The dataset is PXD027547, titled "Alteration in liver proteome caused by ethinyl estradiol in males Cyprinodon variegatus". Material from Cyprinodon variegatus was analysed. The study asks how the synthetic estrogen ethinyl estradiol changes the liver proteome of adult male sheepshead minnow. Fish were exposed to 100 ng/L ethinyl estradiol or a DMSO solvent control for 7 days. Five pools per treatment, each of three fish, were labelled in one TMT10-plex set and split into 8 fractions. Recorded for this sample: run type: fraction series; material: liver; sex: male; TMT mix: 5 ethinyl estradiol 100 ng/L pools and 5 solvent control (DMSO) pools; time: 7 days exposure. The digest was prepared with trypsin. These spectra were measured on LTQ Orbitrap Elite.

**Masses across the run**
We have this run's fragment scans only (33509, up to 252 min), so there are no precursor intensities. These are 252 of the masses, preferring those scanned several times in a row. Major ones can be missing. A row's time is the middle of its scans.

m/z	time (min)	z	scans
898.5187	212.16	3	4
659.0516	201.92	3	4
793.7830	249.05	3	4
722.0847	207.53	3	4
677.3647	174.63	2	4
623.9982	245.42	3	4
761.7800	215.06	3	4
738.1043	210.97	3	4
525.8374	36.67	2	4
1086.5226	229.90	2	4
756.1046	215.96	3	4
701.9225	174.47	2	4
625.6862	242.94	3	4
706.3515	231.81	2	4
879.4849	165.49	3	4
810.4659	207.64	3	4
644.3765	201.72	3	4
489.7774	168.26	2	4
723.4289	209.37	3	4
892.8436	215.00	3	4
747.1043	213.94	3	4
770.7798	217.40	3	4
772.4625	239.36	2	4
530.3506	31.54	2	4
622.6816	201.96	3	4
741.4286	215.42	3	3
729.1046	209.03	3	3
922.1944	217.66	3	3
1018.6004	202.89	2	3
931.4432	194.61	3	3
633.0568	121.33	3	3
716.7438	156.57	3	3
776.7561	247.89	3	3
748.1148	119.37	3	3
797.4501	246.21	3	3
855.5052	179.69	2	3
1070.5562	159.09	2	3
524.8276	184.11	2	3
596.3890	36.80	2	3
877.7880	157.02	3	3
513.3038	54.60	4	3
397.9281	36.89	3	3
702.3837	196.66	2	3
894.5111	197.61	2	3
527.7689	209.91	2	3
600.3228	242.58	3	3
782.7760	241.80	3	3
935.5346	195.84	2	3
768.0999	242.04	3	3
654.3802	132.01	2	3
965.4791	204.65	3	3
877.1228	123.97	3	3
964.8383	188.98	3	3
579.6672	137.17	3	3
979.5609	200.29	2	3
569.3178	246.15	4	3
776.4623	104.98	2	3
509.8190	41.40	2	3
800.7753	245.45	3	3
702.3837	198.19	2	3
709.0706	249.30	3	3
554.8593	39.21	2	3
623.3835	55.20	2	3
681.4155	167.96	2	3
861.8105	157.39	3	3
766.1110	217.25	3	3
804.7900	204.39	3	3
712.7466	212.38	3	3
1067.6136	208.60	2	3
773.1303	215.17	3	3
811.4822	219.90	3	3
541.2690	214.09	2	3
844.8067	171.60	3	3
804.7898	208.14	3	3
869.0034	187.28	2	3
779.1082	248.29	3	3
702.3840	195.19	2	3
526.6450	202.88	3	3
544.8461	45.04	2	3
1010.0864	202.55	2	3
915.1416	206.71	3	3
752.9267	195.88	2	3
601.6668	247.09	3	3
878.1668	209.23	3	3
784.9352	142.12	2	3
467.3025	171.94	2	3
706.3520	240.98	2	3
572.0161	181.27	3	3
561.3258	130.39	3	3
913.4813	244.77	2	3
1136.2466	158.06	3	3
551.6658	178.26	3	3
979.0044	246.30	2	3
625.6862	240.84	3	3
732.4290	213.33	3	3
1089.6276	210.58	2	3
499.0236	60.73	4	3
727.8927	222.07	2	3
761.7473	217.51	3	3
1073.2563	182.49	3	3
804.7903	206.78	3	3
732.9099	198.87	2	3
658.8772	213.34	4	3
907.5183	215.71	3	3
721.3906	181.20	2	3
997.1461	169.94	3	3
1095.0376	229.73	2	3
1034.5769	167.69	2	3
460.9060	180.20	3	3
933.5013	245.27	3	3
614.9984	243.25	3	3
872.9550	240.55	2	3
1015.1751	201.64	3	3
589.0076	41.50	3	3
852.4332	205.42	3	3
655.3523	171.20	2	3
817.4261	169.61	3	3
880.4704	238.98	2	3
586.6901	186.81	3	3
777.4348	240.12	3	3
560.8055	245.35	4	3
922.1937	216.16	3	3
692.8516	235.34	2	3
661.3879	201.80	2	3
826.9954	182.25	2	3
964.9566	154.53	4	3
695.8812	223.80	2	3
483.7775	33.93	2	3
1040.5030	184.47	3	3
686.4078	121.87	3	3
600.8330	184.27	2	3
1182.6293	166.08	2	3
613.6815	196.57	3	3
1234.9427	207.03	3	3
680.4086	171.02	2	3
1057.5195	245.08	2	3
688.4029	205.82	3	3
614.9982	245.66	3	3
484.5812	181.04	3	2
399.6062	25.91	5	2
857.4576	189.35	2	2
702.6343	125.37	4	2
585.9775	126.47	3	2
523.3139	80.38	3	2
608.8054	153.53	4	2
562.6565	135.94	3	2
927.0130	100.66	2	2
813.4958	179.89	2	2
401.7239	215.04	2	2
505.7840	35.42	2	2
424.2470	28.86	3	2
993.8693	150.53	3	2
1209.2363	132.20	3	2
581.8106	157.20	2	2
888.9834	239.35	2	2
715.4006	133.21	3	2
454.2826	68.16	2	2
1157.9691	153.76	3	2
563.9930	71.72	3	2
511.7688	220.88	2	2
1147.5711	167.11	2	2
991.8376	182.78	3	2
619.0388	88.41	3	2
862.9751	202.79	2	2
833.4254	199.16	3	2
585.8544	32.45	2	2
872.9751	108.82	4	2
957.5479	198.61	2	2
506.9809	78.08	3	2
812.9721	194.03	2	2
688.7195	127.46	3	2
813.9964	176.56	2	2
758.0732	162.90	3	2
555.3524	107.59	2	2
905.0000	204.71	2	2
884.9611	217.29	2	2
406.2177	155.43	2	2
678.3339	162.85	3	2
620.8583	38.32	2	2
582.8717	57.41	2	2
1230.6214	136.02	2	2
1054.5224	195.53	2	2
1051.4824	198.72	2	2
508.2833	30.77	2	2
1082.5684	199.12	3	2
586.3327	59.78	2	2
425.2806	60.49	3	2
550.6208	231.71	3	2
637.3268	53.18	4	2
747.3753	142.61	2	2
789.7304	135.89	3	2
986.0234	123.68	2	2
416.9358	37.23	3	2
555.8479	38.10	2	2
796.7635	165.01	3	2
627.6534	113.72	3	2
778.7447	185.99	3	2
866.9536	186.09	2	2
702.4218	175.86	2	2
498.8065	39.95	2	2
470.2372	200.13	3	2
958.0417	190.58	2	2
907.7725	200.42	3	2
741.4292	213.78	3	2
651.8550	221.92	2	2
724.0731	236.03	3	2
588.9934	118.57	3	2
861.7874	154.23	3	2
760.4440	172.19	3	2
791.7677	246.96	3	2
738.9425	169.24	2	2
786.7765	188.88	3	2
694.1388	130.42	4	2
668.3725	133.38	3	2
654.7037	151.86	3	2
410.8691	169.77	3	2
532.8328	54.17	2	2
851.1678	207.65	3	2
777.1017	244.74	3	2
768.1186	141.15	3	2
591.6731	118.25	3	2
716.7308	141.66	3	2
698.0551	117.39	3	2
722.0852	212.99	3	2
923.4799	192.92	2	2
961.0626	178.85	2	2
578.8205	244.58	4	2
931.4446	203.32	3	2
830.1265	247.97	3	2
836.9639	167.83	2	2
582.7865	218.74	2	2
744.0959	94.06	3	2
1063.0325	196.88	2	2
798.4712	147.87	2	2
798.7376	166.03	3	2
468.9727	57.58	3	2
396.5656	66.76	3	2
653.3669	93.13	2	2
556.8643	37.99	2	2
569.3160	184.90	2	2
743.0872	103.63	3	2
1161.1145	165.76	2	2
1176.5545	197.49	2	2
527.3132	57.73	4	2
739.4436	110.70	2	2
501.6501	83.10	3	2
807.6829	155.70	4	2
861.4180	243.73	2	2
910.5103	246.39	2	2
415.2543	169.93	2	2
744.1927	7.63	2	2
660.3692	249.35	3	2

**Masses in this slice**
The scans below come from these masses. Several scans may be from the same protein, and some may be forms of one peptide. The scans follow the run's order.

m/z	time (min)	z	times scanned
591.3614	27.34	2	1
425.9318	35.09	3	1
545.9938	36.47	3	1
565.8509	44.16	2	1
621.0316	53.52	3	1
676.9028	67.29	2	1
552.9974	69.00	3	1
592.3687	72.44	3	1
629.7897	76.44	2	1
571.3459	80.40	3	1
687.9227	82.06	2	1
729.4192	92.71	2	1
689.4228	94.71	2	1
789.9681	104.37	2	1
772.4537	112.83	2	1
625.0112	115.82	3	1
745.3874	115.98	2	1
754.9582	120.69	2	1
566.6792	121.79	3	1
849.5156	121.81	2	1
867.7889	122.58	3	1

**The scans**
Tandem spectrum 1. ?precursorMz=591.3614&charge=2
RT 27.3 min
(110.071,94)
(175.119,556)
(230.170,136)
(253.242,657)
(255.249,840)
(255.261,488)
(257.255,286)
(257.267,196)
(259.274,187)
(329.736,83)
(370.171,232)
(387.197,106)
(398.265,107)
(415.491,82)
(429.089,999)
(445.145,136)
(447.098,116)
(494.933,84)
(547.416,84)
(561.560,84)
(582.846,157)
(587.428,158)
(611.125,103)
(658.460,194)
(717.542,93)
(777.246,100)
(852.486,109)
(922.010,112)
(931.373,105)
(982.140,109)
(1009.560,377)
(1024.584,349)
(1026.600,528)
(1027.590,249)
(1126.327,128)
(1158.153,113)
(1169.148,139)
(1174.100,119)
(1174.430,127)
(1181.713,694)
Ion assignments: -
Hits: no peptide assigned

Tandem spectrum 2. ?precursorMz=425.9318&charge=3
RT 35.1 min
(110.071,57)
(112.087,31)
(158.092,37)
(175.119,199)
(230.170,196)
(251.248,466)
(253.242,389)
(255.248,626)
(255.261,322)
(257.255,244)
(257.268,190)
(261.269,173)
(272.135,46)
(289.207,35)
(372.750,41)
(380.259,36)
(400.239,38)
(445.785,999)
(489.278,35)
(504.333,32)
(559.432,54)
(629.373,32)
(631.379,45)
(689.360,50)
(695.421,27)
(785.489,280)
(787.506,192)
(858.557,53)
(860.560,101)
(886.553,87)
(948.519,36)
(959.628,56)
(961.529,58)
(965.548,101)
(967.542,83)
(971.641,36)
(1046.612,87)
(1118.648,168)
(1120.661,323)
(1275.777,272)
Ion assignments: Imm-R-NH3 112.087, y1-NH3 158.092, y1 175.119, cleaved tag 230.170, y2-NH3 272.135, y4 489.278, a1 559.432, y6 689.360, b3 787.506, parent 1275.777
Hits:
- [TMT6plex]-K[TMT6plex]AETVNR: 0.90
From: Programmed cell death 6-interacting protein (A0A3Q2CKJ8)

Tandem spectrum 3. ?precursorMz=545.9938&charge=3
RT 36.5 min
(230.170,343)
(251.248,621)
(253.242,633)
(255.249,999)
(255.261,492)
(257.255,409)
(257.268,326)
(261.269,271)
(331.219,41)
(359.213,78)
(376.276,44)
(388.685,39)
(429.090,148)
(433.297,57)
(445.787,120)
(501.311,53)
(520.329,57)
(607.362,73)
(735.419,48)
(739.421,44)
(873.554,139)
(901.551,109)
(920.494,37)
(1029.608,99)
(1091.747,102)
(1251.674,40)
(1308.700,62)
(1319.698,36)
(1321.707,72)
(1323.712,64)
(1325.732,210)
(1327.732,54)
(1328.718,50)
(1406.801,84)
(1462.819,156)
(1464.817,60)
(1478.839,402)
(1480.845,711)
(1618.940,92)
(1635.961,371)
Ion assignments: cleaved tag 230.170, a1 331.219, b1 359.213, y1 376.276, y2 433.297, y3 520.329, y4 607.362, y5 735.419, a4 873.554, b4 901.551, y7 920.494, b5 1029.608, parent 1635.961
Hits:
- [TMT6plex]-EK[TMT6plex]GQQSSGK[TMT6plex]: 0.90
From: 26S proteasome non-ATPase regulatory subunit 2 (A0A3Q2CFX6)

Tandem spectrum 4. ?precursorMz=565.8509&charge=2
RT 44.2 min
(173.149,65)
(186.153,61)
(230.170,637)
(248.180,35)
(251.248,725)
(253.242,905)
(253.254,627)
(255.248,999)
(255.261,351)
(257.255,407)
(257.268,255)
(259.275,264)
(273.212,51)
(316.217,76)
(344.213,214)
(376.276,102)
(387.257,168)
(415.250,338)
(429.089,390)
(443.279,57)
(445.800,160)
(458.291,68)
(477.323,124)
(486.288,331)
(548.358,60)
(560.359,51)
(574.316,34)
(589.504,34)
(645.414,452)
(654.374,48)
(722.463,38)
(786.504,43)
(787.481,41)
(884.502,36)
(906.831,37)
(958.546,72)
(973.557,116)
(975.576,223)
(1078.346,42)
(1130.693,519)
Ion assignments: cleaved tag 230.170, a1 316.217, b1 344.213, y1 376.276, a2 387.257, b2 415.250, a3 458.291, y2 477.323, b3 486.288, y3 548.358, y4 645.414, b5 654.374, y6 787.481, parent 1130.693
Hits:
- [TMT6plex]-NAAPATK[TMT6plex]: 0.99
From: Brain abundant, membrane attached signal protein 1 (A0A3Q2E2R3)

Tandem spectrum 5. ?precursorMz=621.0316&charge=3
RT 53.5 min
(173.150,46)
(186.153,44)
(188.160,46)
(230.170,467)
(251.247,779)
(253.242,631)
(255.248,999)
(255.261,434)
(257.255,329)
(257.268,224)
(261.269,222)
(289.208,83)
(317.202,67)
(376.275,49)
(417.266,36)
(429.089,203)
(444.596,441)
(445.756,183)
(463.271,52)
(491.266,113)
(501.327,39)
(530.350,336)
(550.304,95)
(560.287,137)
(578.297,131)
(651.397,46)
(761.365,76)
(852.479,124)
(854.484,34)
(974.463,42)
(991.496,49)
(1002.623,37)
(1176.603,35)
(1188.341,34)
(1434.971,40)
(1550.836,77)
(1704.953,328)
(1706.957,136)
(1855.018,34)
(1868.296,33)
Ion assignments: cleaved tag 230.170, a1 289.208, b1 317.202, y1 376.275, a2 417.266, y6++ 501.327, y3 530.350, b3 560.287, y10++ 651.397, b6 761.365, b9 974.463
Hits:
- [TMT6plex]-SQDGSGVGGK[TMT6plex]PGK[TMT6plex]: 0.90
From: cAMP-dependent protein kinase type II-alpha regulatory subunit (A0A3Q2E0X9)

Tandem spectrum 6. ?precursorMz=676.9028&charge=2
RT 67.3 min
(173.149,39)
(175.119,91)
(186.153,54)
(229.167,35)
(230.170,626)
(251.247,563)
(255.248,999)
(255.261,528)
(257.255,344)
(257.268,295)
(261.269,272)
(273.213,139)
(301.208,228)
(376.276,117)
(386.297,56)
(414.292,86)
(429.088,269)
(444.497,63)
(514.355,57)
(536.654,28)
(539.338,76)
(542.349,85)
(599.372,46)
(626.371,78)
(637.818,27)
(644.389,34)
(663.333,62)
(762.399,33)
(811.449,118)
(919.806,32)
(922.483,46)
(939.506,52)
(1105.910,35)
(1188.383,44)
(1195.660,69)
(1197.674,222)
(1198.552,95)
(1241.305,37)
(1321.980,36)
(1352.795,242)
Ion assignments: cleaved tag 230.170, a1 273.213, b1 301.208, y1 376.276, a2 386.297, b2 414.292, a3 514.355, y2 539.338, b3 542.349, b4 599.372, y3 626.371, y5 811.449, y6-NH3 922.483, y6 939.506, parent 1352.795
Hits:
- [TMT6plex]-AIQGQSYK[TMT6plex]: 0.99
From: Protein FMC1 homolog (A0A3Q2DK05)

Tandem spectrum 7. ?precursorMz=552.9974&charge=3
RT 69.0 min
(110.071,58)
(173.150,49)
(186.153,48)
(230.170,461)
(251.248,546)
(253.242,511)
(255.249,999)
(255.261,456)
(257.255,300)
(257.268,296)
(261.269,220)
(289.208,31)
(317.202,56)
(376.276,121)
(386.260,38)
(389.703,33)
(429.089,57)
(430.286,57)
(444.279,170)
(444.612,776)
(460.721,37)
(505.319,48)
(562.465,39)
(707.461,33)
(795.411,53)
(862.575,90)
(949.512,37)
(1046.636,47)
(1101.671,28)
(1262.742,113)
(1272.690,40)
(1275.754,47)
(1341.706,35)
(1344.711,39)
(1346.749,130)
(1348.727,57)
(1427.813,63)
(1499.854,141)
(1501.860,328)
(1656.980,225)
Ion assignments: cleaved tag 230.170, a1 289.208, b1 317.202, y1 376.276, b2 430.286, y2 505.319, b5 795.411, y3 862.575, parent 1656.980
Hits:
- [TMT6plex]-SLYSDK[TMT6plex]EK[TMT6plex]: 0.90
From: N-alpha-acetyltransferase 15, NatA auxiliary subunit (A0A3Q2C6J7)

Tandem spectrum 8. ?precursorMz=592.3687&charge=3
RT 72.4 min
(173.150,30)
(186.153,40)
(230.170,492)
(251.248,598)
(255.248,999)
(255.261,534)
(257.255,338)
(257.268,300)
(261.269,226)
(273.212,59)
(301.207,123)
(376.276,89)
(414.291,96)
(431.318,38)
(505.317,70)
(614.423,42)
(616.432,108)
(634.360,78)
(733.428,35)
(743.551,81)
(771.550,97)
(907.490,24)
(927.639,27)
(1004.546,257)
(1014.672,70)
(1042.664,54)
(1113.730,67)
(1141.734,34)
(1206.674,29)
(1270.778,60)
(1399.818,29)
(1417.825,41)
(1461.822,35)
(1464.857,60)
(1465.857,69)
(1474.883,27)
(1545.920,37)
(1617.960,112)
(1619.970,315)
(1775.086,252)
Ion assignments: cleaved tag 230.170, a1 273.212, b1 301.207, y1 376.276, b2 414.291, y2 505.317, y3 634.360, y4 733.428, a3 743.551, b3 771.550, y6 907.490, y7 1004.546, a6 1014.672, b6 1042.664, b7 1141.734, b8 1270.778, b9 1399.818, y9 1474.883, parent 1775.086
Hits:
- [TMT6plex]-ALK[TMT6plex]PSSVEEK[TMT6plex]: 0.99
From: N-alpha-acetyltransferase 15, NatA auxiliary subunit (A0A3Q2C6J7)

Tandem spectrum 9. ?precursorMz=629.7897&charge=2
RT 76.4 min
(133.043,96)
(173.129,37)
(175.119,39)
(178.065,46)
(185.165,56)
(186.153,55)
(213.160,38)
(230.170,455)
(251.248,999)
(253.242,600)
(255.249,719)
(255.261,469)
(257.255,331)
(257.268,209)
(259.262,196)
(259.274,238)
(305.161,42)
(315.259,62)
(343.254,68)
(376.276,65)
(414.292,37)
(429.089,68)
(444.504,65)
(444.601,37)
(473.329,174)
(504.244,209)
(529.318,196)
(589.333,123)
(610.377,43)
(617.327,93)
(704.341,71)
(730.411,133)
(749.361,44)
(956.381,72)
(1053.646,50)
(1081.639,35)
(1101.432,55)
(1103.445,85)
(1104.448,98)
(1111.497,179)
Ion assignments: Imm-C(cam) 133.043, cleaved tag 230.170, y2-NH3 305.161, b3 504.244, a4 589.333, b4 617.327
Hits:
- [TMT6plex]-GC[Carbamidomethyl]GIC[Carbamidomethyl]C[Carbamidomethyl]RF: 0.90
From: Hepcidin-like (A0A3Q2C927)

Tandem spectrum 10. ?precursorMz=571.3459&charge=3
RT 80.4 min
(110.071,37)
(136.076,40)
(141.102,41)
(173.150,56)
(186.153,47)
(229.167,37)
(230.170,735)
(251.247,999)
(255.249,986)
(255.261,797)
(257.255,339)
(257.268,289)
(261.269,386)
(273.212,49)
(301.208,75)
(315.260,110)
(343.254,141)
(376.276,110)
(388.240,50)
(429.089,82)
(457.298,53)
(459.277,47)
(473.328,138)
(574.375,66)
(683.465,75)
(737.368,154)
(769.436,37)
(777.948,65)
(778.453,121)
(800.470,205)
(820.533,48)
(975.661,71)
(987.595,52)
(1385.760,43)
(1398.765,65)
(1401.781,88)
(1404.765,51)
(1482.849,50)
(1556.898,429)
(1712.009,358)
Ion assignments: Imm-Y 136.076, cleaved tag 230.170, a1 273.212, b1 301.208, y1 376.276, b2 388.240, b3 459.277, b5 737.368, y4 975.661
Hits:
- [TMT6plex]-ASAYDK[TMT6plex]LEK[TMT6plex]: 0.90
From: Myosin, heavy chain 11a, smooth muscle (A0A3Q2CT38)

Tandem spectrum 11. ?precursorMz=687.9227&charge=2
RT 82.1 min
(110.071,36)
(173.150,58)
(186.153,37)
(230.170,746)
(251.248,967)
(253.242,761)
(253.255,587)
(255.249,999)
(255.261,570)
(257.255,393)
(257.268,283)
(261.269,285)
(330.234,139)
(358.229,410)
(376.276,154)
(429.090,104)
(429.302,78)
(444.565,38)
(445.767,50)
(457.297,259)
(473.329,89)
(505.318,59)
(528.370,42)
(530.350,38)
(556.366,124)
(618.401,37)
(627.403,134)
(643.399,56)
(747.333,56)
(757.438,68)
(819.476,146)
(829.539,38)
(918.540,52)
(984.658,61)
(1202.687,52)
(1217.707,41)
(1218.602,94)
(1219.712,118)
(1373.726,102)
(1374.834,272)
Ion assignments: cleaved tag 230.170, a1 330.234, b1 358.229, y1 376.276, a2 429.302, b2 457.297, y2 505.318, a3 528.370, b3 556.366, y3 618.401, b4 643.399, b5 757.438, y5 819.476, y6 918.540, parent 1374.834
Hits:
- [TMT6plex]-QVVSNLEK[TMT6plex]: 0.99
From: Myosin, heavy chain 11a, smooth muscle (A0A3Q2CT38)

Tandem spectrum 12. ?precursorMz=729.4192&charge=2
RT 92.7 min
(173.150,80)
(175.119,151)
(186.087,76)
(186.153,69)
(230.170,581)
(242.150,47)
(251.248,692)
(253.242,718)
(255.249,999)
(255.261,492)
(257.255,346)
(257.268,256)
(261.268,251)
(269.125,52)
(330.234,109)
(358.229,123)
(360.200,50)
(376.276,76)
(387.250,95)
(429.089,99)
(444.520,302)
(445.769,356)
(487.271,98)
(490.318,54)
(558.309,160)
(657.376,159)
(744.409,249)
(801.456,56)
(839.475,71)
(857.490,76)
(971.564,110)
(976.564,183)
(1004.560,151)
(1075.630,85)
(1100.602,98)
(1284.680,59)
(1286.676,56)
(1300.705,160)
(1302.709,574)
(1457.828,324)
Ion assignments: y1 175.119, cleaved tag 230.170, a1 330.234, b1 358.229, y3 360.200, b2 487.271, b3 558.309, b4 657.376, b5 744.409, y7 801.456, b6-H2O 839.475, b6 857.490, y9 971.564, y10 1100.602, parent 1457.828
Hits:
- [TMT6plex]-QEAVSLLQGQR: 0.99
From: Adapter molecule crk (A0A3Q2CZZ9)

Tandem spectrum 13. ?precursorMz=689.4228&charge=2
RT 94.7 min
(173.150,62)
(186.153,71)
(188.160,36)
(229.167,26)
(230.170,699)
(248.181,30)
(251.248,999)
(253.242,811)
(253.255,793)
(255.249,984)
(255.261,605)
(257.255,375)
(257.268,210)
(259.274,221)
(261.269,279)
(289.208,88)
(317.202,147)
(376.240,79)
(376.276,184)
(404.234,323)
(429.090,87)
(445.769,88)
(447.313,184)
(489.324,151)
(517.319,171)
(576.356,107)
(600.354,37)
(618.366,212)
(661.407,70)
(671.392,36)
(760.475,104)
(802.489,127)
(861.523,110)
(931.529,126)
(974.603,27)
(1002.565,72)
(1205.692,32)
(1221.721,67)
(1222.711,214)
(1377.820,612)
Ion assignments: cleaved tag 230.170, a1 289.208, b1 317.202, a2 376.240, y1 376.276, b2 404.234, y2 447.313, a3 489.324, b3 517.319, y3 576.356, b4-H2O 600.354, b4 618.366, b5-H2O 671.392, y5 760.475, b6 802.489, y6 861.523, b7 931.529, y7 974.603, b8 1002.565
Hits:
- [TMT6plex]-SSITALEAK[TMT6plex]: 0.99
From: Myosin, heavy chain 11a, smooth muscle (A0A3Q2CT38)

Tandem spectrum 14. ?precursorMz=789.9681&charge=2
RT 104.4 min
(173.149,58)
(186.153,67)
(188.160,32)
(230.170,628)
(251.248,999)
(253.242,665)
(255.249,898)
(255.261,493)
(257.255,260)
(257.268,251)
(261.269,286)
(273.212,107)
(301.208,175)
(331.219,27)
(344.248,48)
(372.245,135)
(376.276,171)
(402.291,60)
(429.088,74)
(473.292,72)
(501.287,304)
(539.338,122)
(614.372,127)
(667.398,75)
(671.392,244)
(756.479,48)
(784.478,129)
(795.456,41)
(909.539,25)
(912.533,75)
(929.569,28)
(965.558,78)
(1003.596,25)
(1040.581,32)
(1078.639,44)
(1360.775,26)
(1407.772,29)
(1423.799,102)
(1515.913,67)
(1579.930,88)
Ion assignments: cleaved tag 230.170, a1 273.212, b1 301.208, a2 344.248, b2 372.245, y1 376.276, a3 473.292, b3 501.287, y2 539.338, b4 614.372, y3 667.398, b5 671.392, a6 756.479, b6 784.478, y4 795.456, b7 912.533, y6 965.558, y7 1078.639
Hits:
- [TMT6plex]-AAELGLQQYK[TMT6plex]: 0.99
From: Ras-related protein Rab-7b (A0A3Q2DKG8)

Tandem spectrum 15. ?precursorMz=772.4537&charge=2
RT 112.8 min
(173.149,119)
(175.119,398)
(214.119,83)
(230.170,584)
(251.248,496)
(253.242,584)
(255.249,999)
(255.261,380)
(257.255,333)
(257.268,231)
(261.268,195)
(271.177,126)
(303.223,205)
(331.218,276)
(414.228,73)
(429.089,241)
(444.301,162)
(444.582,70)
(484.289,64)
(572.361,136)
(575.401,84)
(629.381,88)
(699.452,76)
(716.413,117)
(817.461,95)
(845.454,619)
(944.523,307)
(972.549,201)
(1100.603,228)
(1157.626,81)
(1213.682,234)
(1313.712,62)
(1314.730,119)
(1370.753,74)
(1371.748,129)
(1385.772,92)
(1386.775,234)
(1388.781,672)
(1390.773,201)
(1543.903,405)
Ion assignments: y1 175.119, cleaved tag 230.170, y2-NH3 271.177, a1 303.223, b1 331.218, b2 444.301, y4-NH3 484.289, b3 572.361, b4 629.381, y6 699.452, b5 716.413, a6 817.461, b6 845.454, b7 944.523, y9 972.549, y10 1100.603, b9 1157.626, y11 1213.682, parent 1543.903
Hits:
- [TMT6plex]-TLQGSEVVNVLR: 0.99
From: Programmed cell death 6-interacting protein (A0A3Q2CKJ8)

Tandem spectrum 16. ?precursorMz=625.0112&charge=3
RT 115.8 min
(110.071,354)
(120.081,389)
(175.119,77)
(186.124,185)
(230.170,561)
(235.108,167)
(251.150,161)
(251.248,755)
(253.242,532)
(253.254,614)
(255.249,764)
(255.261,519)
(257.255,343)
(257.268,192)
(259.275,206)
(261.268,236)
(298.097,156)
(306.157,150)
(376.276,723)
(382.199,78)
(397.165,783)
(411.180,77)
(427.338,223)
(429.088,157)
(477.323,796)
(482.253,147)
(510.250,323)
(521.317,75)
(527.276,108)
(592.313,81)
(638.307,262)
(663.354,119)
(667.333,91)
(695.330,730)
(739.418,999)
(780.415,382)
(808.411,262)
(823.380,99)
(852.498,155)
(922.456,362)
Ion assignments: Imm-H 110.071, Imm-F 120.081, cleaved tag 230.170, int. HL 251.150, int. C[Carbamidomethyl]H 298.097, y1 376.276, b3 397.165, int. C[Carbamidomethyl]HL 411.180, y2 477.323, a4 482.253, b4 510.250, b5 638.307, a6 667.333, b6 695.330, y4 739.418, a7 780.415, b7 808.411, y5 852.498, b8 922.456
Hits:
- VC[Carbamidomethyl]HLQGINVIDFTK[TMT6plex]: 0.99
From: Myosin, heavy chain 11a, smooth muscle (A0A3Q2CT38)

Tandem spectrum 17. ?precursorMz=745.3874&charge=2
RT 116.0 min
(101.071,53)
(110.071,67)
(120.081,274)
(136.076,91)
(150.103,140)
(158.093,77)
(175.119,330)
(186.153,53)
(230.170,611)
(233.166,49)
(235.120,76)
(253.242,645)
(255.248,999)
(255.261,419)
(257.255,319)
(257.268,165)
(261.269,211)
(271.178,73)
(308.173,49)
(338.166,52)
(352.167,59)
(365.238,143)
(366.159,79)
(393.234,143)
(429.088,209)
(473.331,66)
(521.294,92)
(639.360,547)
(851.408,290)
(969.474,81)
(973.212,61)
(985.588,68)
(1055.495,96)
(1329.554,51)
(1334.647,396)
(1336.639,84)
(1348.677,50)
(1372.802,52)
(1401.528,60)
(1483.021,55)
Ion assignments: Imm-Q 101.071, Imm-F 120.081, Imm-Y 136.076, y1-NH3 158.093, y1 175.119, cleaved tag 230.170, y2-NH3 271.178, int. FGF 352.167, a1 365.238, b1 393.234, b2 521.294, y5 639.360, b5 851.408, y8 969.474, b7 1055.495
Hits:
- [TMT6plex]-YQSQDFGFIR: 0.99
From: Complement C8 alpha chain (A0A3Q2E5N9)

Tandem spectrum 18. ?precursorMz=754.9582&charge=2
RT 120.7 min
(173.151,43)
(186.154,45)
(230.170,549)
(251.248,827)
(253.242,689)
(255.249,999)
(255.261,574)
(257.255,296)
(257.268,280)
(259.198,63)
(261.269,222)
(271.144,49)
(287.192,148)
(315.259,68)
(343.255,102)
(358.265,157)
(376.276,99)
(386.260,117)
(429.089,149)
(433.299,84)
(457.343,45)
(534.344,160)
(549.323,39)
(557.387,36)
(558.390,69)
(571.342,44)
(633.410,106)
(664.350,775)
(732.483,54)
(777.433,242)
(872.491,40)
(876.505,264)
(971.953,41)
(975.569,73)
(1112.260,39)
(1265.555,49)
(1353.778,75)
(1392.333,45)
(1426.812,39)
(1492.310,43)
Ion assignments: cleaved tag 230.170, a1 259.198, b1 287.192, a2 358.265, y1 376.276, b2 386.260, y2 433.299, y3 534.344, b3 549.323, y4 633.410, b4 664.350, y5 732.483, b5 777.433, b6 876.505, b7 975.569
Hits:
- [TMT6plex]-GVYDIVVTGK[TMT6plex]: 0.99
From: cAMP-dependent protein kinase type II-alpha regulatory subunit (A0A3Q2E0X9)

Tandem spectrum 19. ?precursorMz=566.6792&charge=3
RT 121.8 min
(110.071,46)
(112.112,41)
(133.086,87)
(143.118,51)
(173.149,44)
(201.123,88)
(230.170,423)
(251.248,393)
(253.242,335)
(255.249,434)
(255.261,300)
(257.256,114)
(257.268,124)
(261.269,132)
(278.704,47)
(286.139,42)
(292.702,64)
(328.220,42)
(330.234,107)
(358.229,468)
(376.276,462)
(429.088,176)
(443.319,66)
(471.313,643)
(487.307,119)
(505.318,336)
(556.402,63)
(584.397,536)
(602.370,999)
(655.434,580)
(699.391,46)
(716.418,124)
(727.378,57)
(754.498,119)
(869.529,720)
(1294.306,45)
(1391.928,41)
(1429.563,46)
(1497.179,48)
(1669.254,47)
Ion assignments: cleaved tag 230.170, int. AVD 286.139, a1 330.234, b1 358.229, y1 376.276, a2 443.319, b2 471.313, y2-H2O 487.307, y2 505.318, a3 556.402, b3 584.397, y3 602.370, b4 655.434, y4-NH3 699.391, y4 716.418, b5 754.498, b6 869.529
Hits:
- [TMT6plex]-QIIAVDINPEK[TMT6plex]: 0.99
From: Alcohol dehydrogenase 1-like (A0A3Q2GMJ4)

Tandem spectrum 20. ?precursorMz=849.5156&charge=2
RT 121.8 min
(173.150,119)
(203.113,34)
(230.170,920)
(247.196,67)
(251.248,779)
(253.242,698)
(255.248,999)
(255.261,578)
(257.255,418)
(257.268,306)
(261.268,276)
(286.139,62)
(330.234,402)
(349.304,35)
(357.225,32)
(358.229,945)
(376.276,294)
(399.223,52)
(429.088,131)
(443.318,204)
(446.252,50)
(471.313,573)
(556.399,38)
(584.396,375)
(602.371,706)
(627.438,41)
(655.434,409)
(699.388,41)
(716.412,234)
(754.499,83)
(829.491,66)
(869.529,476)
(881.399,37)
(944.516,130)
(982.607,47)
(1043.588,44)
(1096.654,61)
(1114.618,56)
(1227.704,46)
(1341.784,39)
Same neutral mass as scan 19, in a different charge state and at about the same time. The peaks in common include scan 19's b2, b3, b4, b5, b6, y1, y3 and y4.
Ion assignments: cleaved tag 230.170, int. AVD 286.139, a1 330.234, b1 358.229, y1 376.276, int. IAVD 399.223, a2 443.318, b2 471.313, a3 556.399, b3 584.396, y3 602.371, a4 627.438, b4 655.434, y4-NH3 699.388, y4 716.412, b5 754.499, y5 829.491, b6 869.529, y6 944.516, b7 982.607, y7 1043.588, b8 1096.654, y8 1114.618, y9 1227.704
Hits:
- [TMT6plex]-QIIAVDINPEK[TMT6plex]: 0.99
From: Alcohol dehydrogenase 1-like (A0A3Q2GMJ4)

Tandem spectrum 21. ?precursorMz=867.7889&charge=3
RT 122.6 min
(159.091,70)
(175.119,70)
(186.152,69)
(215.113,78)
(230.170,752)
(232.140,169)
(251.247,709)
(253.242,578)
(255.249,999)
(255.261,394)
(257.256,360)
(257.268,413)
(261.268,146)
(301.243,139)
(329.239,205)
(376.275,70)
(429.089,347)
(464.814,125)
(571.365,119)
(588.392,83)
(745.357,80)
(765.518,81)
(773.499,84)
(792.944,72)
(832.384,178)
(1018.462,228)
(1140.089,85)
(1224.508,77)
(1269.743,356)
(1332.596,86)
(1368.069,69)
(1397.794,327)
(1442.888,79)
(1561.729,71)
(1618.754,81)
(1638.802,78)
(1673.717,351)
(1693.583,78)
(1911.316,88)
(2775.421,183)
Ion assignments: Imm-W 159.091, y1 175.119, y2-NH3 215.113, cleaved tag 230.170, y2 232.140, a1 301.243, b1 329.239, b4++ 464.814, b3 571.365, y7 745.357, y8 832.384, y9 1018.462, b7 1269.743, y11 1332.596, b8 1397.794, y14 1673.717
Hits:
- [TMT6plex]-VLEK[TMT6plex]PEDQWWSAANQEGR: 0.99
From: a variant or close relative of Adapter molecule crk (A0A3Q2CZZ9)

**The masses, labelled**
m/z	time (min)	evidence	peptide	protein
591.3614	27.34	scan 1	unknown	-
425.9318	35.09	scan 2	[TMT6plex]-K[TMT6plex]AETVNR	Programmed cell death 6-interacting protein (A0A3Q2CKJ8)
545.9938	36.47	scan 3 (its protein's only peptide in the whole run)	[TMT6plex]-EK[TMT6plex]GQQSSGK[TMT6plex]	26S proteasome non-ATPase regulatory subunit 2 (A0A3Q2CFX6) (rests on one peptide)
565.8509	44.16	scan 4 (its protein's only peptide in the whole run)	[TMT6plex]-NAAPATK[TMT6plex]	Brain abundant, membrane attached signal protein 1 (A0A3Q2E2R3) (rests on one peptide)
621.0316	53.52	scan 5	[TMT6plex]-SQDGSGVGGK[TMT6plex]PGK[TMT6plex]	cAMP-dependent protein kinase type II-alpha regulatory subunit (A0A3Q2E0X9)
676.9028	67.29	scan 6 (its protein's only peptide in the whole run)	[TMT6plex]-AIQGQSYK[TMT6plex]	Protein FMC1 homolog (A0A3Q2DK05) (rests on one peptide)
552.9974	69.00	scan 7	[TMT6plex]-SLYSDK[TMT6plex]EK[TMT6plex]	N-alpha-acetyltransferase 15, NatA auxiliary subunit (A0A3Q2C6J7)
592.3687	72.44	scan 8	[TMT6plex]-ALK[TMT6plex]PSSVEEK[TMT6plex]	N-alpha-acetyltransferase 15, NatA auxiliary subunit (A0A3Q2C6J7)
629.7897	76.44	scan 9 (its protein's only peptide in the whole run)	[TMT6plex]-GC[Carbamidomethyl]GIC[Carbamidomethyl]C[Carbamidomethyl]RF	Hepcidin-like (A0A3Q2C927) (rests on one peptide)
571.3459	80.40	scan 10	[TMT6plex]-ASAYDK[TMT6plex]LEK[TMT6plex]	Myosin, heavy chain 11a, smooth muscle (A0A3Q2CT38)
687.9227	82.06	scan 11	[TMT6plex]-QVVSNLEK[TMT6plex]	Myosin, heavy chain 11a, smooth muscle (A0A3Q2CT38)
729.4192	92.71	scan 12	[TMT6plex]-QEAVSLLQGQR	Adapter molecule crk (A0A3Q2CZZ9)
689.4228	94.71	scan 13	[TMT6plex]-SSITALEAK[TMT6plex]	Myosin, heavy chain 11a, smooth muscle (A0A3Q2CT38)
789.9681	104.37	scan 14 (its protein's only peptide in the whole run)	[TMT6plex]-AAELGLQQYK[TMT6plex]	Ras-related protein Rab-7b (A0A3Q2DKG8) (rests on one peptide)
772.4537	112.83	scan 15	[TMT6plex]-TLQGSEVVNVLR	Programmed cell death 6-interacting protein (A0A3Q2CKJ8)
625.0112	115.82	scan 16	VC[Carbamidomethyl]HLQGINVIDFTK[TMT6plex]	Myosin, heavy chain 11a, smooth muscle (A0A3Q2CT38)
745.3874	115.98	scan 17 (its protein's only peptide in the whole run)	[TMT6plex]-YQSQDFGFIR	Complement C8 alpha chain (A0A3Q2E5N9) (rests on one peptide)
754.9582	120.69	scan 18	[TMT6plex]-GVYDIVVTGK[TMT6plex]	cAMP-dependent protein kinase type II-alpha regulatory subunit (A0A3Q2E0X9)
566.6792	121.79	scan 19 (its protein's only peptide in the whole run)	[TMT6plex]-QIIAVDINPEK[TMT6plex]	Alcohol dehydrogenase 1-like (A0A3Q2GMJ4) (rests on one peptide)
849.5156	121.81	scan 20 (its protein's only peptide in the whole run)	[TMT6plex]-QIIAVDINPEK[TMT6plex]	Alcohol dehydrogenase 1-like (A0A3Q2GMJ4) (rests on one peptide)
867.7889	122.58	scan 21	[TMT6plex]-VLEK[TMT6plex]PEDQWWSAANQEGR	a variant or close relative of Adapter molecule crk (A0A3Q2CZZ9)

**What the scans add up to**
- Scans 2 and 15: 2 peptides of Programmed cell death 6-interacting protein (A0A3Q2CKJ8). These scans cover residues 373-379 and 541-552 of its 875 residues.
- Scans 5 and 18: 2 peptides of cAMP-dependent protein kinase type II-alpha regulatory subunit (A0A3Q2E0X9). These scans cover residues 44-56 and 177-186 of its 391 residues.
- Scans 7 and 8: 2 peptides of N-alpha-acetyltransferase 15, NatA auxiliary subunit (A0A3Q2C6J7). These scans cover residues 267-276 and 331-338 of its 864 residues.
- Scans 10, 11, 13 and 16: 4 peptides of Myosin, heavy chain 11a, smooth muscle (A0A3Q2CT38). These scans cover residues 378-391, 1409-1417, 1438-1445 and 1808-1816 of its 1961 residues.
- Scans 12 and 21: 2 peptides of Adapter molecule crk (A0A3Q2CZZ9) or of its close relatives.